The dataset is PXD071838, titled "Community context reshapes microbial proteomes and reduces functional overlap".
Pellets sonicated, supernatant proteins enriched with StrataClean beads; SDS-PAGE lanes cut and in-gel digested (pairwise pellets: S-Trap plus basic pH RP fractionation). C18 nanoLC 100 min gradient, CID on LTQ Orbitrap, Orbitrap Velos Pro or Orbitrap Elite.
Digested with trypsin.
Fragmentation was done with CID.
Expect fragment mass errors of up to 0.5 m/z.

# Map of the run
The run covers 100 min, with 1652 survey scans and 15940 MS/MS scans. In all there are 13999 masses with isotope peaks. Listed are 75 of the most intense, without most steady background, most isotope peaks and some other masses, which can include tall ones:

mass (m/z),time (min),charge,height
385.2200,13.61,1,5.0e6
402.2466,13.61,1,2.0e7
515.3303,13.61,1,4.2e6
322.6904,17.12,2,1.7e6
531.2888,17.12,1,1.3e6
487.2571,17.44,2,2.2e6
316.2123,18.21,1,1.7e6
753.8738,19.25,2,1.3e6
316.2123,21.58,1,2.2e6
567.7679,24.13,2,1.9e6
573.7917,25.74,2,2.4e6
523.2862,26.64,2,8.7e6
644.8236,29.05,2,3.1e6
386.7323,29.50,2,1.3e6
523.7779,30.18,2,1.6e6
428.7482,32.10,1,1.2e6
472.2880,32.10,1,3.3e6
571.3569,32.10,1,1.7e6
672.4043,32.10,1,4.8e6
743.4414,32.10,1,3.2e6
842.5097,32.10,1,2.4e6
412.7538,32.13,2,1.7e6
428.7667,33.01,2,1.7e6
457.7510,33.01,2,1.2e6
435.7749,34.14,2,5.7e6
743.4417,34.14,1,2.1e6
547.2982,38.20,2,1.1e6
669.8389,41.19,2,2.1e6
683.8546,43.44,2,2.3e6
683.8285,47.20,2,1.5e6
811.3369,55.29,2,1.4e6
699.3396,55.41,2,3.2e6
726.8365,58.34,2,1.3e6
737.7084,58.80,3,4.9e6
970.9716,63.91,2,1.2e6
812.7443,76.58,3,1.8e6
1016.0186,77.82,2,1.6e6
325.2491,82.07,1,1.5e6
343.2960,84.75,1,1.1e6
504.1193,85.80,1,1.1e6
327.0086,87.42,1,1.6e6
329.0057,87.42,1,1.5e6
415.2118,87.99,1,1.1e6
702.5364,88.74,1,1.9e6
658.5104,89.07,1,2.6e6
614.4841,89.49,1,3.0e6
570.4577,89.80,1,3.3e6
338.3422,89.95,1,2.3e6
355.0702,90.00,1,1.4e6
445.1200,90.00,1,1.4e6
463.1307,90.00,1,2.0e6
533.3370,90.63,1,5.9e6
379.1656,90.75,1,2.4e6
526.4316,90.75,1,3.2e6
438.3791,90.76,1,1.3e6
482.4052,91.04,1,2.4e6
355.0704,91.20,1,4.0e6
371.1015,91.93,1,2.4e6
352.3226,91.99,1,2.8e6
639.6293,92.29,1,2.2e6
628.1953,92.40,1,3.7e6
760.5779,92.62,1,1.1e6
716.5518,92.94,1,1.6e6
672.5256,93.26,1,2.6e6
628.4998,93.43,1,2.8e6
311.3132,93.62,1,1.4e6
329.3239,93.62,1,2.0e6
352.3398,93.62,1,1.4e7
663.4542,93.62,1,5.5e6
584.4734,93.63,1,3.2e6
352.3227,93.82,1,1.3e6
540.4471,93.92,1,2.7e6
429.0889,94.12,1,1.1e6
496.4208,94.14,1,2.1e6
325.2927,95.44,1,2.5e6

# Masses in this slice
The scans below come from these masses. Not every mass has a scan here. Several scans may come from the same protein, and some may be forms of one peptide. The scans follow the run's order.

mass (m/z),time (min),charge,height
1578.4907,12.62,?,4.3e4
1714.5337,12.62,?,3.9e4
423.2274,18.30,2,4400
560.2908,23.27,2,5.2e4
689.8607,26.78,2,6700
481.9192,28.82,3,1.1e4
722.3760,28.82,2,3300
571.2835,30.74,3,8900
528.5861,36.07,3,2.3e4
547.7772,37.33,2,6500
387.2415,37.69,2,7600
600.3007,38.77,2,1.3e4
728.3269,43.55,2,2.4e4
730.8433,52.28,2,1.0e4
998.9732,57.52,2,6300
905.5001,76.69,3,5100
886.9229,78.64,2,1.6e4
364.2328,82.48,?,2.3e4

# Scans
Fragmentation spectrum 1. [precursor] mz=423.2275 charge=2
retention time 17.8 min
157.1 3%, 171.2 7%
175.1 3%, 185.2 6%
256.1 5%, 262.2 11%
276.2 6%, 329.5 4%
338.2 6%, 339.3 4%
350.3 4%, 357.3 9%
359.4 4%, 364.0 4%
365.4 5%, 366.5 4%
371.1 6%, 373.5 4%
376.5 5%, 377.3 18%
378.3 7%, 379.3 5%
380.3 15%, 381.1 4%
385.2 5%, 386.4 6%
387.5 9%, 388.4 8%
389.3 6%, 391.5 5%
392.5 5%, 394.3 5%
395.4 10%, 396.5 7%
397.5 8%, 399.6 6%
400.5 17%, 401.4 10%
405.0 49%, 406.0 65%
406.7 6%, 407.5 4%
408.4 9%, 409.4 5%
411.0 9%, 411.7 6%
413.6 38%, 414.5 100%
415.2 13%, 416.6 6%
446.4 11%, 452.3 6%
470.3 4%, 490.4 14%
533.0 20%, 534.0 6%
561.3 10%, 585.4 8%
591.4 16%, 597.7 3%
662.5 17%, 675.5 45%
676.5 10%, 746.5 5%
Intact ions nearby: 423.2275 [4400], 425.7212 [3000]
Ion assignments:
p-18^2	414.5
y6	675.5
b4	400.5
y4	446.4
y6 M+1	676.5
y5	561.3
b2	171.2
y2	276.2
y7	746.5
y1	175.1
Ranking:
1. VANDGLTR (prob. 99%)
Source protein: Lipoprotein (PRMUPPPA20_05250, A0AA37I5R6, Xylanibacter ruminicola)

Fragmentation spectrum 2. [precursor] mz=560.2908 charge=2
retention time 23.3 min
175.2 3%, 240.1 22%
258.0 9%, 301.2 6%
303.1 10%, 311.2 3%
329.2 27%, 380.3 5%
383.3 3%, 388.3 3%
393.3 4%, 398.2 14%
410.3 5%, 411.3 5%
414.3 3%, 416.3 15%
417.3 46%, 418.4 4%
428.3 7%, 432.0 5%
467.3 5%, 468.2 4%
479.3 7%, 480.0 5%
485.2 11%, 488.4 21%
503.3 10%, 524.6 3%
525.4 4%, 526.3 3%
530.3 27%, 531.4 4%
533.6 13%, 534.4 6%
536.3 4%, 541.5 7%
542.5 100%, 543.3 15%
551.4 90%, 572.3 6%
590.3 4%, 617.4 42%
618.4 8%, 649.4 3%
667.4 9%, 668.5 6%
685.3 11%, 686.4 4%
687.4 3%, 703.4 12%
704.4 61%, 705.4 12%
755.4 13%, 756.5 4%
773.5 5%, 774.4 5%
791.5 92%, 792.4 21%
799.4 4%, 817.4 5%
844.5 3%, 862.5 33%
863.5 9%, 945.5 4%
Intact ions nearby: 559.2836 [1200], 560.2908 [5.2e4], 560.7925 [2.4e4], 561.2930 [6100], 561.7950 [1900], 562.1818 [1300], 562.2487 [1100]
Ion assignments:
y7	791.5
p-18^2	551.4
y6	704.4
y3	417.3
y5	617.4
y8	862.5
b4	329.2
y4	530.3
b3-18	240.1
y9^2	488.4
y7 M+1	792.4
b5	416.3
b5-18	398.2
b8	703.4
y6 M+1	705.4
b6-18	485.2
b8-18	685.3
y2	303.1
b6	503.3
b3	258.0
y8 M+1	863.5
y5 M+1	618.4
b7-18	572.3
a4	301.2
y7-18	773.5
b9	817.4
b7	590.3
y4 M+1	531.4
y3 M+1	418.4
b10	945.5
b9-18	799.4
y8-18	844.5
y1	175.2
b4-18	311.2
a5	388.3
Ranking:
1. GSLASSSLNQR (prob. 99%)
Source protein: Oligopeptide transport system permease protein (SAMN02745229_00302, A0A1M5QH15, Butyrivibrio fibrisolvens)

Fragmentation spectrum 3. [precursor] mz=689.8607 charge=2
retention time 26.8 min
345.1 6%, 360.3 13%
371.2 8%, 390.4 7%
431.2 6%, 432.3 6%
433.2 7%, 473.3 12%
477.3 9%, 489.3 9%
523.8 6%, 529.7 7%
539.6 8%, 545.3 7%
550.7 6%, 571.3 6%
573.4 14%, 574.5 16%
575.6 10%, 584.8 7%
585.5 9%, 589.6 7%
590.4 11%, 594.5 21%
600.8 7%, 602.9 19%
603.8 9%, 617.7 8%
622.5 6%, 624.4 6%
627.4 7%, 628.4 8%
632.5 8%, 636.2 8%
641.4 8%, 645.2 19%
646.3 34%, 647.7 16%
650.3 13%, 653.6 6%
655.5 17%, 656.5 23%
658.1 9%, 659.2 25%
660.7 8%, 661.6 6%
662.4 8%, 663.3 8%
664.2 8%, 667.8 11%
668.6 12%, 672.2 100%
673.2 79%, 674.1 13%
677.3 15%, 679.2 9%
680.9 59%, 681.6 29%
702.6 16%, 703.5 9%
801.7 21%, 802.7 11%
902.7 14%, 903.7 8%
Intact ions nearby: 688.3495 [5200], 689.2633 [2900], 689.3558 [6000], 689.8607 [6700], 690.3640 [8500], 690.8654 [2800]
Ion assignments:
p-18^2	680.9
y12^2	646.3
y7	801.7
y6	702.6
y5	574.5
b7	677.3
y8	902.7
y3	360.3
y4	473.3
y7 M+1	802.7
y6 M+1	703.5
b5	477.3
y8 M+1	903.7
Ranking:
1. SSSNTTVQTINVK (prob. 99%)
Source protein: Xylan 1,4-beta-xylosidase (SAMN02745229_03693, A0A1M6EAK6, Butyrivibrio fibrisolvens)

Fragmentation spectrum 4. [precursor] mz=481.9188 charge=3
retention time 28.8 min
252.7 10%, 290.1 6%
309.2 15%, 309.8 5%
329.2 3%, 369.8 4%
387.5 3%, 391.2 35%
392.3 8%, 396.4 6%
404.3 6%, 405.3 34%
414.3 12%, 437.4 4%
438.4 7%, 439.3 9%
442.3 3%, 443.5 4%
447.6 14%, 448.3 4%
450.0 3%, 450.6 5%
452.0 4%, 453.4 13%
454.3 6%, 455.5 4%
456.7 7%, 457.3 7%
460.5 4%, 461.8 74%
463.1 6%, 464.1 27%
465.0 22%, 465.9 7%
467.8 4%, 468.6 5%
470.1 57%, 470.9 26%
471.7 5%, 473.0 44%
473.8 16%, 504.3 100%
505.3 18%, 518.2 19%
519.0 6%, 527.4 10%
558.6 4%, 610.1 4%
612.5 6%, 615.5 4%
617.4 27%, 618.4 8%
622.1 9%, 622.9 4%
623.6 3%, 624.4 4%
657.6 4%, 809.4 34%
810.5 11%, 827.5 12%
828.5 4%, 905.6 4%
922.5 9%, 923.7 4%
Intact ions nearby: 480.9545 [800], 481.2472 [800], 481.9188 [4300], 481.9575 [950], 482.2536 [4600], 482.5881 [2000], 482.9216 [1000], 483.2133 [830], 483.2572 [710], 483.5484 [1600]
Ion assignments:
y4	504.3
b9-18^2	461.8
y3	391.2
b8-18	809.4
b8-18^2	405.3
y5	617.4
b10-18^2	518.2
y4 M+1	505.3
y5^2	309.2
b8	827.5
b8^2	414.3
b8-18 M+1	810.5
b10^2	527.4
y4^2	252.7
b9-18	922.5
y12^3	439.3
y5 M+1	618.4
y3 M+1	392.3
y2	290.1
b8 M+1	828.5
b9-18 M+1	923.7
b3	329.2
Ranking:
1. EAKPSENAILTDR (prob. 99%)
Source protein: Polyribonucleotide nucleotidyltransferase (pnp, A0A1M6CEG3, Butyrivibrio fibrisolvens)

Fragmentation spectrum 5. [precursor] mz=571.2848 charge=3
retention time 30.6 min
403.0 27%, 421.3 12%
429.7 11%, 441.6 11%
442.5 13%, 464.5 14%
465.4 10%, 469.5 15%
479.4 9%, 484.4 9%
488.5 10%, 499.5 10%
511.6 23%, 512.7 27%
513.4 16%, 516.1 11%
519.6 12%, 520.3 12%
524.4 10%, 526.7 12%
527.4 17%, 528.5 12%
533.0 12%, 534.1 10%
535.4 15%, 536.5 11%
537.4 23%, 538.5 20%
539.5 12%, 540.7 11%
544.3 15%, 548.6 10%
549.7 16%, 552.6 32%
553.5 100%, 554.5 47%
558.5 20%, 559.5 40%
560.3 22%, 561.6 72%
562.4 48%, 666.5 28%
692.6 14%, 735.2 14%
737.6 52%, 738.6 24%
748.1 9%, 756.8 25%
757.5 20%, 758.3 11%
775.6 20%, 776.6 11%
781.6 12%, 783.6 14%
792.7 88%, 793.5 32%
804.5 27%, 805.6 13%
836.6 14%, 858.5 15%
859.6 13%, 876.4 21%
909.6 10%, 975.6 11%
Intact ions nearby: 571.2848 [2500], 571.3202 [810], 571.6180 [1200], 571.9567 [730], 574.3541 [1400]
Ion assignments:
y14^2	792.7
y6	737.6
b5	559.5
y5	666.5
y6 M+1	738.6
y4	537.4
b8	876.4
y8^2	469.5
y12^2	692.6
y7	836.6
b14^2 or y14-18^2	783.6
b9	975.6
b9^2	488.5
Ranking:
1. KAEDDSETVAEYVKK (prob. 99%)
Source protein: Oligopeptide transport system permease protein (SAMN02745229_00302, A0A1M5QH15, Butyrivibrio fibrisolvens)

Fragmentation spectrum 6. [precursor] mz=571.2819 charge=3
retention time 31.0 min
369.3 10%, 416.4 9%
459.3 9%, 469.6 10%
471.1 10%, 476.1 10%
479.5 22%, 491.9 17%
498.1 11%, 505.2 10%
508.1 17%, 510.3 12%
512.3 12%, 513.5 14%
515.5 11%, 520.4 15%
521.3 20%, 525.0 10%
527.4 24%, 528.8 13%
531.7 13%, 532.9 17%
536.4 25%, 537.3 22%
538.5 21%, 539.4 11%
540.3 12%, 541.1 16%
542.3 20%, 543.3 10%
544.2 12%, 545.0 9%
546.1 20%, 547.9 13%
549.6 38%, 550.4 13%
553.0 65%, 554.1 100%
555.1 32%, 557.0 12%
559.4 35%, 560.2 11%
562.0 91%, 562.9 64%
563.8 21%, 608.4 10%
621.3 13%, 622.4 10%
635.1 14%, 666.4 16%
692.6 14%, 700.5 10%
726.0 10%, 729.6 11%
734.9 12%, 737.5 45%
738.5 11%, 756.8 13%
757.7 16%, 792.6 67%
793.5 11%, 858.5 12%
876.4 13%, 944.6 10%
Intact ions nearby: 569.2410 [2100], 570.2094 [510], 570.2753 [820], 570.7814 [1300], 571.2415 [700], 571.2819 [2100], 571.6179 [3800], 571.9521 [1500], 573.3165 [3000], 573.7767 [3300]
Same precursor as scan 5 and at about the same time. Recurring here: that scan's b5, b8, y5, y6, y8^2, y12^2 and y14^2.
Ion assignments:
y14^2	792.6
y6	737.5
b5	559.4
y5	666.4
y11^2	635.1
y12^2	692.6
y13^2	756.8
b8	876.4
y6 M+1	738.5
b5 M+1	560.2
y8^2	469.6
Ranking:
1. KAEDDSETVAEYVKK (prob. 99%)
Source protein: Oligopeptide transport system permease protein (SAMN02745229_00302, A0A1M5QH15, Butyrivibrio fibrisolvens)

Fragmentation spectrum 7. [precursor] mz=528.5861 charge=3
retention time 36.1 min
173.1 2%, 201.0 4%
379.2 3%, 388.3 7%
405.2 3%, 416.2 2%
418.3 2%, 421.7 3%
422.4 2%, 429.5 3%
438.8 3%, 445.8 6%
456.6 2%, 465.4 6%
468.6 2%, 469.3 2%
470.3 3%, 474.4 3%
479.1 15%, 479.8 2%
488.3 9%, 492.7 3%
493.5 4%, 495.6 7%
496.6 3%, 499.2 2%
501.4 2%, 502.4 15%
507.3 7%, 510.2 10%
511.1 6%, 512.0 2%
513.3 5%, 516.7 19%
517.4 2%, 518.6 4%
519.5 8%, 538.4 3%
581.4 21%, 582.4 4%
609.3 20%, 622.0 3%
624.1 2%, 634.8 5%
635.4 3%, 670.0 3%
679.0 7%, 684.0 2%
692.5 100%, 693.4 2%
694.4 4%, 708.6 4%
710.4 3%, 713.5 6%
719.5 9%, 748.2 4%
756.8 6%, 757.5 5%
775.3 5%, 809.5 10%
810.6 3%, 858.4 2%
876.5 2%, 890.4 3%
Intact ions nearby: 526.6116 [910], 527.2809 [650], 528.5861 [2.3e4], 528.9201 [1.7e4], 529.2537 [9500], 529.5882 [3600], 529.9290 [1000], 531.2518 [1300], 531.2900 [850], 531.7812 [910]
Compared with scan 6, the neutral mass is about 128.09 Da lighter. Shared peaks include scan 6's b8. Moved by the same mass, divided by the ion's charge: that scan's y5 to 538.4 (y4 here), y6 to 609.3 (y5 here), y13^2 to 692.5 (y12^2 here).
Ion assignments:
y12^2	692.5
y5	609.3
b9-18^2	479.1
y7	809.5
b9^2	488.3
b13^2 or y13-18^2	719.5
b7	775.3
y4	538.4
y7 M+1	810.6
b8	876.5
Ranking:
1. KAEDDSETVAEYVK (prob. 99%)
Source protein: Oligopeptide transport system permease protein (SAMN02745229_00302, A0A1M5QH15, Butyrivibrio fibrisolvens)

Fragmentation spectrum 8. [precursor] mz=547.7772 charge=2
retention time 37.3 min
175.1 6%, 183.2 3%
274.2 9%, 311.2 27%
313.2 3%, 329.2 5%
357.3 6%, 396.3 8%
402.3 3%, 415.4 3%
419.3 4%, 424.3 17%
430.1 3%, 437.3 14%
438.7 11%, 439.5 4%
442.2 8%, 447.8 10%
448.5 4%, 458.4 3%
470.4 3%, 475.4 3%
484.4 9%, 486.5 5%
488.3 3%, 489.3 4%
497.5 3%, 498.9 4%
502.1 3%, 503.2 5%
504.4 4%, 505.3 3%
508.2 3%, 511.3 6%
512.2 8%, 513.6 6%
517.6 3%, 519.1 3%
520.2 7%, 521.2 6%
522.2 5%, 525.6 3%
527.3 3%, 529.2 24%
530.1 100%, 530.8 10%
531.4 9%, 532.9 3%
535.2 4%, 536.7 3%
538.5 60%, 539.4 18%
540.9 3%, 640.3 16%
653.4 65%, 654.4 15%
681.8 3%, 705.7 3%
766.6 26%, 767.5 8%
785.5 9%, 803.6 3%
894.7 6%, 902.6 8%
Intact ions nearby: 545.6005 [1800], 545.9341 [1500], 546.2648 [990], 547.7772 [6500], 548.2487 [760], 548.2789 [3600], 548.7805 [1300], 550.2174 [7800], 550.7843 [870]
Ion assignments:
y5	653.4
y4	538.5
b3-18	311.2
y6	766.6
b4-18	424.3
b6-18	640.3
y5 M+1	654.4
y3	437.3
y7^2	447.8
y2	274.2
b8-18	902.6
b4	442.2
y6 M+1	767.5
y1	175.1
b3	329.2
y3-18	419.3
b2-18	183.2
Ranking:
1. EAQLDTYVR (prob. 99%)
Source protein: ABC-type multidrug transport system, ATPase and permease component (SAMN02745229_01360, A0A1M5XVU9, Butyrivibrio fibrisolvens)

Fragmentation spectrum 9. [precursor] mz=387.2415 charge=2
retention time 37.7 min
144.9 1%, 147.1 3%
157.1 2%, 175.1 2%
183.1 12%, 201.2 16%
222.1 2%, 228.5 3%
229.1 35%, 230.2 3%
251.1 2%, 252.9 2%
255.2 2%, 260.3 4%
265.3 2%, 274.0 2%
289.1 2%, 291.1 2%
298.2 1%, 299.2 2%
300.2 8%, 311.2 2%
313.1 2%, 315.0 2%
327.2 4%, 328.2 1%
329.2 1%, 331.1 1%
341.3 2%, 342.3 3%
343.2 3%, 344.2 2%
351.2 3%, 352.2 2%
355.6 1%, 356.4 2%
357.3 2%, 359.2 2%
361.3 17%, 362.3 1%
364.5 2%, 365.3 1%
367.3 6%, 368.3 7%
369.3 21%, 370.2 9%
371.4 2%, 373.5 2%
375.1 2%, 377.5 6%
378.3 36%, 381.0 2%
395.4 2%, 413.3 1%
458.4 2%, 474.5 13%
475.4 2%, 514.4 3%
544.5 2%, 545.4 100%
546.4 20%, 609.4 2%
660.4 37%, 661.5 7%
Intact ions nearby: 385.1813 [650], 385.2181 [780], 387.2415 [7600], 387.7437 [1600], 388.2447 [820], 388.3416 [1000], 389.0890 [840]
Ion assignments:
y5	545.4
y6	660.4
p-18^2	378.3
b2	229.1
y5 M+1	546.4
y3	361.3
a2	201.2
y4	474.5
b3	300.2
y6 M+1	661.5
y2	260.3
y1	147.1
b5	514.4
b4-18	395.4
y4 M+1	475.4
y3 M+1	362.3
Ranking:
1. LDAITIK (prob. 99%)
Source protein: Oligopeptide transport system permease protein (SAMN02745229_00302, A0A1M5QH15, Butyrivibrio fibrisolvens)

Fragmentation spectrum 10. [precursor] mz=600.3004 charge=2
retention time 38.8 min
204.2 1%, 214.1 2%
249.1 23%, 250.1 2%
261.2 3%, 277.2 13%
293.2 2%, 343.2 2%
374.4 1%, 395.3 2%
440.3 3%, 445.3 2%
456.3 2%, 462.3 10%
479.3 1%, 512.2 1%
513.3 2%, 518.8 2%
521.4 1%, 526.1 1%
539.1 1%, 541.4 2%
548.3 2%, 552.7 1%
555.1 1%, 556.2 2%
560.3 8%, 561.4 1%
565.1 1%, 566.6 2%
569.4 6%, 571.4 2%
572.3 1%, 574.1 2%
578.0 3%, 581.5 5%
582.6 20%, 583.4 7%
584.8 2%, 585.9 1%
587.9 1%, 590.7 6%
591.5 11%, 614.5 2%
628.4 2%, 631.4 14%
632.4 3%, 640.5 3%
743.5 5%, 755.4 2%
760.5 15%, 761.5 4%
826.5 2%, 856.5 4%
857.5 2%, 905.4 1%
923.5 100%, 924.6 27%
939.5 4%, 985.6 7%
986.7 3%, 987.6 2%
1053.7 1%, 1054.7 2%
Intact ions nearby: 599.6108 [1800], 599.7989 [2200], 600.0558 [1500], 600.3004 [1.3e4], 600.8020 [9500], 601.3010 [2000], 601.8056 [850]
Ion assignments:
y8	923.5
y8 M+1	924.6
a2	249.1
y7	760.5
y6	631.4
b2	277.2
p-18^2	591.5
y8^2	462.3
y5	560.3
b4	569.4
y7-17	743.5
b8	939.5
y7 M+1	761.5
b3	440.3
y6 M+1	632.4
b5	640.5
y2	261.2
y9^2	518.8
a4	541.4
y5 M+1	561.4
Ranking:
1. YIYEADAINK (prob. 99%)
Source protein: Polyribonucleotide nucleotidyltransferase (pnp, A0A1M6CEG3, Butyrivibrio fibrisolvens)

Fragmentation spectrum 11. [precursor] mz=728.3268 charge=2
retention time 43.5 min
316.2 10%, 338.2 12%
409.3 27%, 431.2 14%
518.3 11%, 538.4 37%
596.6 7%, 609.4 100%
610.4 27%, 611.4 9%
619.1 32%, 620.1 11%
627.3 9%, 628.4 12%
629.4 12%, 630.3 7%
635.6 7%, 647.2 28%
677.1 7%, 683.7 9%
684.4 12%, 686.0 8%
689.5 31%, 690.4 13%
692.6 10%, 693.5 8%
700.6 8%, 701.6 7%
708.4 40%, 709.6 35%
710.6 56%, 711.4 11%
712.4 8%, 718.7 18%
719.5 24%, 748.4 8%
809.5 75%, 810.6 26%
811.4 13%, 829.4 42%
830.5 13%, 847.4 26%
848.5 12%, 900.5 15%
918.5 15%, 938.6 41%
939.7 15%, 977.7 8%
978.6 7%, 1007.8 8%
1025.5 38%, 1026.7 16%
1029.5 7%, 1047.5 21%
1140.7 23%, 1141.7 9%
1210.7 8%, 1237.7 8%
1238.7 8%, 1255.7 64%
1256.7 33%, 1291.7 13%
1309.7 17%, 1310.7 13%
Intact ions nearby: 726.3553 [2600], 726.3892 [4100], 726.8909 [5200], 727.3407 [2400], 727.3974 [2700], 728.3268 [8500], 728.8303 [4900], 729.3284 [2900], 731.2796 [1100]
Relative to scan 7, this peptide measures about 128.10 Da lighter. Recurring here: scan 7's y4, y5 and y7. Shifted by that mass, divided by the ion's charge: scan 7's b7 to 647.2 (b6 here), b8 to 748.4 (b7 here), y12^2 to 628.4 (y11^2 here).
Ion assignments:
y5	609.4
y7	809.5
y11	1255.7
b8-18	829.4
y8	938.6
y6	708.4
y9	1025.5
y4	538.4
y11 M+1	1256.7
b6	647.2
y3	409.3
y5 M+1	610.4
y7 M+1	810.6
b8	847.4
p-18^2	719.5
y10	1140.7
b10	1047.5
b12	1309.7
y9 M+1	1026.7
y8 M+1	939.7
b9	918.5
b9-18	900.5
b4	431.2
b8-18 M+1	830.5
b12 M+1	1310.7
y11^2	628.4
b8 M+1	848.5
b5	518.3
b3	316.2
y10 M+1	1141.7
b7	748.4
b11	1210.7
b10-18	1029.5
Ranking:
1. AEDDSETVAEYVK (prob. 99%)
Source protein: Oligopeptide transport system permease protein (SAMN02745229_00302, A0A1M5QH15, Butyrivibrio fibrisolvens)

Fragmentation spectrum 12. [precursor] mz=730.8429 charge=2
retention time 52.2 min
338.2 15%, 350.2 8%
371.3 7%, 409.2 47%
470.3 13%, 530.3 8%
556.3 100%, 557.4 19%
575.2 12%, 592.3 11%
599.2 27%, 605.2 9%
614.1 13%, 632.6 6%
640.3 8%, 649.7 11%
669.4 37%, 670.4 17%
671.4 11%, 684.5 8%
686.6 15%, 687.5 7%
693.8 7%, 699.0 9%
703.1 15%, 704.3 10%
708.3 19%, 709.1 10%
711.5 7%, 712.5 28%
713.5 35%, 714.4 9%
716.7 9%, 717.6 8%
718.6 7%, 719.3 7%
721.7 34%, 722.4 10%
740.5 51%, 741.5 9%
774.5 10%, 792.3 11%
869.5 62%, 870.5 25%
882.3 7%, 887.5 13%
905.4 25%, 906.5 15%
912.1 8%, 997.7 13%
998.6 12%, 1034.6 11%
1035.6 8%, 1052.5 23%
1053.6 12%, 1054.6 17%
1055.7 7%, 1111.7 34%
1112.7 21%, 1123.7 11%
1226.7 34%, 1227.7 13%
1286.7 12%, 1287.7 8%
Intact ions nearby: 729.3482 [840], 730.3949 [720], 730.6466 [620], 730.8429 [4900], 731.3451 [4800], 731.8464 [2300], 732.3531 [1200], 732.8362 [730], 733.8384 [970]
Ion assignments:
y4	556.3
y7	869.5
y6	740.5
y3	409.2
y5	669.4
p-18^2	721.7
y11	1226.7
y10	1111.7
y7 M+1	870.5
b9	905.4
b10	1052.5
y10 M+1	1112.7
y4 M+1	557.4
y5 M+1	670.4
y9	1054.6
b9 M+1	906.5
y2	338.2
b9-18	887.5
y8	997.7
y11^2	614.1
y11 M+1	1227.7
b12	1286.7
b6-17	575.2
b10 M+1	1053.6
b8	792.3
b11	1123.7
b6	592.3
y12^2	649.7
y6 M+1	741.5
b3	350.2
b12 M+1	1287.7
y12-18^2	640.3
y9 M+1	1055.7
Ranking:
1. YADGGQEALFAYR (prob. 99%)
Source protein: Oligopeptide transport system permease protein (SAMN02745229_00302, A0A1M5QH15, Butyrivibrio fibrisolvens)

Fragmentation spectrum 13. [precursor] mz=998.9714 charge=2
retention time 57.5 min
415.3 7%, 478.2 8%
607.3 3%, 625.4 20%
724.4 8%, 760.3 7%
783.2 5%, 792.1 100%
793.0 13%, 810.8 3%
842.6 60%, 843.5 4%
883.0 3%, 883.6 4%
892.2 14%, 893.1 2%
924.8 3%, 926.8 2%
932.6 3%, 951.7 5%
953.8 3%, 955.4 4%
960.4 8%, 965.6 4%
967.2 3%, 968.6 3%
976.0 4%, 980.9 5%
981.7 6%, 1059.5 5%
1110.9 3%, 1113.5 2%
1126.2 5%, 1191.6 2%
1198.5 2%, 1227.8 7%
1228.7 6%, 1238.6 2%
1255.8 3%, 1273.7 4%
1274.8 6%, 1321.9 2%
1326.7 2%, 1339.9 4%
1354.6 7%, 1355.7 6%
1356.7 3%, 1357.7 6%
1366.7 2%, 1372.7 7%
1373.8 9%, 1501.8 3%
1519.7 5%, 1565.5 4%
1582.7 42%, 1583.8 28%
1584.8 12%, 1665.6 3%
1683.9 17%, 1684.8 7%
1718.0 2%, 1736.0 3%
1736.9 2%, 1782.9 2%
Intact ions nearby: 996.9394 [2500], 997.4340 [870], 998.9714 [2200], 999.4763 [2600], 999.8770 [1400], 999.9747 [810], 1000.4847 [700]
Ion assignments:
y13^2	792.1
y14^2	842.6
y13	1582.7
y13 M+1	1583.8
y5	625.4
y14	1683.9
y15^2	892.2
y6	724.4
y4	478.2
b12	1372.7
y14 M+1	1684.8
b4	415.3
b12-18	1354.6
b13	1519.7
b11	1273.7
b15	1736.0
y5-18	607.3
b11-18	1255.8
b13-18	1501.8
b15 M+1	1736.9
y15	1782.9
b15-18	1718.0
Ranking:
1. TIVTPEEM(+15.99)ENLVFTDDK (prob. 99%)
Source protein: Polyribonucleotide nucleotidyltransferase (pnp, A0A1M6CEG3, Butyrivibrio fibrisolvens)

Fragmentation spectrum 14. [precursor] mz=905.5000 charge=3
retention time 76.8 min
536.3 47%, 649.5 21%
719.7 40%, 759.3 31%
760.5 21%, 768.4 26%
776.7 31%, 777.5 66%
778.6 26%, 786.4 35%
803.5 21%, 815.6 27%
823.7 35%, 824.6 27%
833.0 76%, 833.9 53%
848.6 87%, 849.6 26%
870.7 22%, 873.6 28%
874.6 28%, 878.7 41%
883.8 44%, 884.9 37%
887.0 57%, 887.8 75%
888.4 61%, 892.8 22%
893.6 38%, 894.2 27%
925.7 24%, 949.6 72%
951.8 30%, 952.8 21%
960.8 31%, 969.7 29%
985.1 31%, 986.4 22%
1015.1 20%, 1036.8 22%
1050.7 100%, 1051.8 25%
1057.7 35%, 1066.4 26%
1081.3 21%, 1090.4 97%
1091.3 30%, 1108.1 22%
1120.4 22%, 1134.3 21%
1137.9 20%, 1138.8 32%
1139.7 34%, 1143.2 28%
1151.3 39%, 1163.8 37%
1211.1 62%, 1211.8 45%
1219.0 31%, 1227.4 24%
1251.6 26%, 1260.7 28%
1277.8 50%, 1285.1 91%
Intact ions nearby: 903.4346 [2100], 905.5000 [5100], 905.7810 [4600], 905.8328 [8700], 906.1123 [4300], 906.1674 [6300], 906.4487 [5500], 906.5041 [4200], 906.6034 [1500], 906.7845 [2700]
Ion assignments:
y9	1050.7
b21^2	1090.4
b24^2	1285.1
y7	848.6
b16^2	833.0
y8	949.6
y6	777.5
b23^2	1211.1
y11	1277.8
y4	536.3
b17^2	883.8
b14^2	719.7
y21^2	1151.3
y10	1163.8
b11	1139.7
b15^2	776.7
b19-18^2	960.8
b19^2	969.7
y11-17	1260.7
y23^2	1251.6
y7 M+1	849.6
y6 M+1	778.6
y19^2	1066.4
y9 M+1	1051.8
b9	925.7
b21-18^2	1081.3
y5	649.5
Ranking:
1. VNSIGINNITIANINLTTAQLNQFK (prob. 99%)
Source protein: Lipoprotein (PRMUPPPA20_05250, A0AA37I5R6, Xylanibacter ruminicola)

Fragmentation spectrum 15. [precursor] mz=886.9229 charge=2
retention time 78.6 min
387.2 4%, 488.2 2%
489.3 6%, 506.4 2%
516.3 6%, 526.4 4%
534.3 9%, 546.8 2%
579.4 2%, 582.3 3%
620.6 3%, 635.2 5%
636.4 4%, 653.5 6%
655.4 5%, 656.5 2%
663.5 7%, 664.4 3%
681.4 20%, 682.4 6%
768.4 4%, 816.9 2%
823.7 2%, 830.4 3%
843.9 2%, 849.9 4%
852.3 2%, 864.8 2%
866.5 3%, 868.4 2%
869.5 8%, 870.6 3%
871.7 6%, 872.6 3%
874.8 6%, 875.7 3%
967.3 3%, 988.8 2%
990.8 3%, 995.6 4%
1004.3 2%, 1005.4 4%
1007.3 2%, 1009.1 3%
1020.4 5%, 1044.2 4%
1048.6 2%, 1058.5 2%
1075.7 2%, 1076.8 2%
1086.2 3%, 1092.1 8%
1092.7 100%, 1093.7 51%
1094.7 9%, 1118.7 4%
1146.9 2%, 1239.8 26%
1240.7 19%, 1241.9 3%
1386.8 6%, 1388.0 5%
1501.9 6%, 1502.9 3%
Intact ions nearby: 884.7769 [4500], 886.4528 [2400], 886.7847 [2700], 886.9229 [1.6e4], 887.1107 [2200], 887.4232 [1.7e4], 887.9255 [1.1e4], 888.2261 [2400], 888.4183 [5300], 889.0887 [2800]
Ion assignments:
y9	1092.7
y9 M+1	1093.7
y10	1239.8
b6	681.4
y10 M+1	1240.7
b5	534.3
b6-18	663.5
y11	1386.8
b6 M+1	682.4
a6	653.5
y12	1501.9
b5-18	516.3
y5	655.4
y11 M+1	1388.0
y4	526.4
b10	1118.7
b4	387.2
y8	995.6
y6	768.4
y12 M+1	1502.9
y10^2	620.6
b6-18 M+1	664.4
y5 M+1	656.5
y9-17	1075.7
a5	506.4
Ranking:
1. DGVDFFPLNIEYSEK (prob. 99%)
Source protein: Polyribonucleotide nucleotidyltransferase (pnp, A0A1M6CEG3, Butyrivibrio fibrisolvens)

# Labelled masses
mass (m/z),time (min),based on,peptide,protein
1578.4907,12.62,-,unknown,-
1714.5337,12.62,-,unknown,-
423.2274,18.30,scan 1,VANDGLTR,Lipoprotein (A0AA37I5R6)
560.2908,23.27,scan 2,GSLASSSLNQR,Oligopeptide transport system permease protein (A0A1M5QH15)
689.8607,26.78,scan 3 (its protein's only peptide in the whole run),SSSNTTVQTINVK,"Xylan 1,4-beta-xylosidase (A0A1M6EAK6) (rests on one peptide)"
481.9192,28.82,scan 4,EAKPSENAILTDR,pnp
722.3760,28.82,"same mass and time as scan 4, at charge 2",EAKPSENAILTDR,pnp
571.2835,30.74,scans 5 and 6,KAEDDSETVAEYVKK,Oligopeptide transport system permease protein (A0A1M5QH15)
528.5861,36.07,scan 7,KAEDDSETVAEYVK,Oligopeptide transport system permease protein (A0A1M5QH15)
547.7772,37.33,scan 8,EAQLDTYVR,"ABC-type multidrug transport system, ATPase and permease component (A0A1M5XVU9)"
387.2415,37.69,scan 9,LDAITIK,Oligopeptide transport system permease protein (A0A1M5QH15)
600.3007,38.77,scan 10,YIYEADAINK,pnp
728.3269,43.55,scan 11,AEDDSETVAEYVK,Oligopeptide transport system permease protein (A0A1M5QH15)
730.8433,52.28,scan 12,YADGGQEALFAYR,Oligopeptide transport system permease protein (A0A1M5QH15)
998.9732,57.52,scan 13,TIVTPEEM(+15.99)ENLVFTDDK,pnp
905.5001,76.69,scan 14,VNSIGINNITIANINLTTAQLNQFK,Lipoprotein (A0AA37I5R6)
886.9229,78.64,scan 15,DGVDFFPLNIEYSEK,pnp
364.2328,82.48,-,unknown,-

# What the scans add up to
- Scans 1 and 14: 2 peptides of Lipoprotein (PRMUPPPA20_05250, A0AA37I5R6, Xylanibacter ruminicola). These scans cover residues 417-441 and 547-554 of its 661 residues.
- Scans 2, 5, 6, 7, 9, 11 and 12: 6 peptides of Oligopeptide transport system permease protein (SAMN02745229_00302, A0A1M5QH15, Butyrivibrio fibrisolvens). These scans cover residues 97-111, 126-132, 137-149 and 281-291 of its 526 residues.
- Scans 4, 10, 13 and 15: 4 peptides of Polyribonucleotide nucleotidyltransferase (pnp, A0A1M6CEG3, Butyrivibrio fibrisolvens). These scans cover residues 50-64, 79-91, 202-211 and 246-262 of its 698 residues.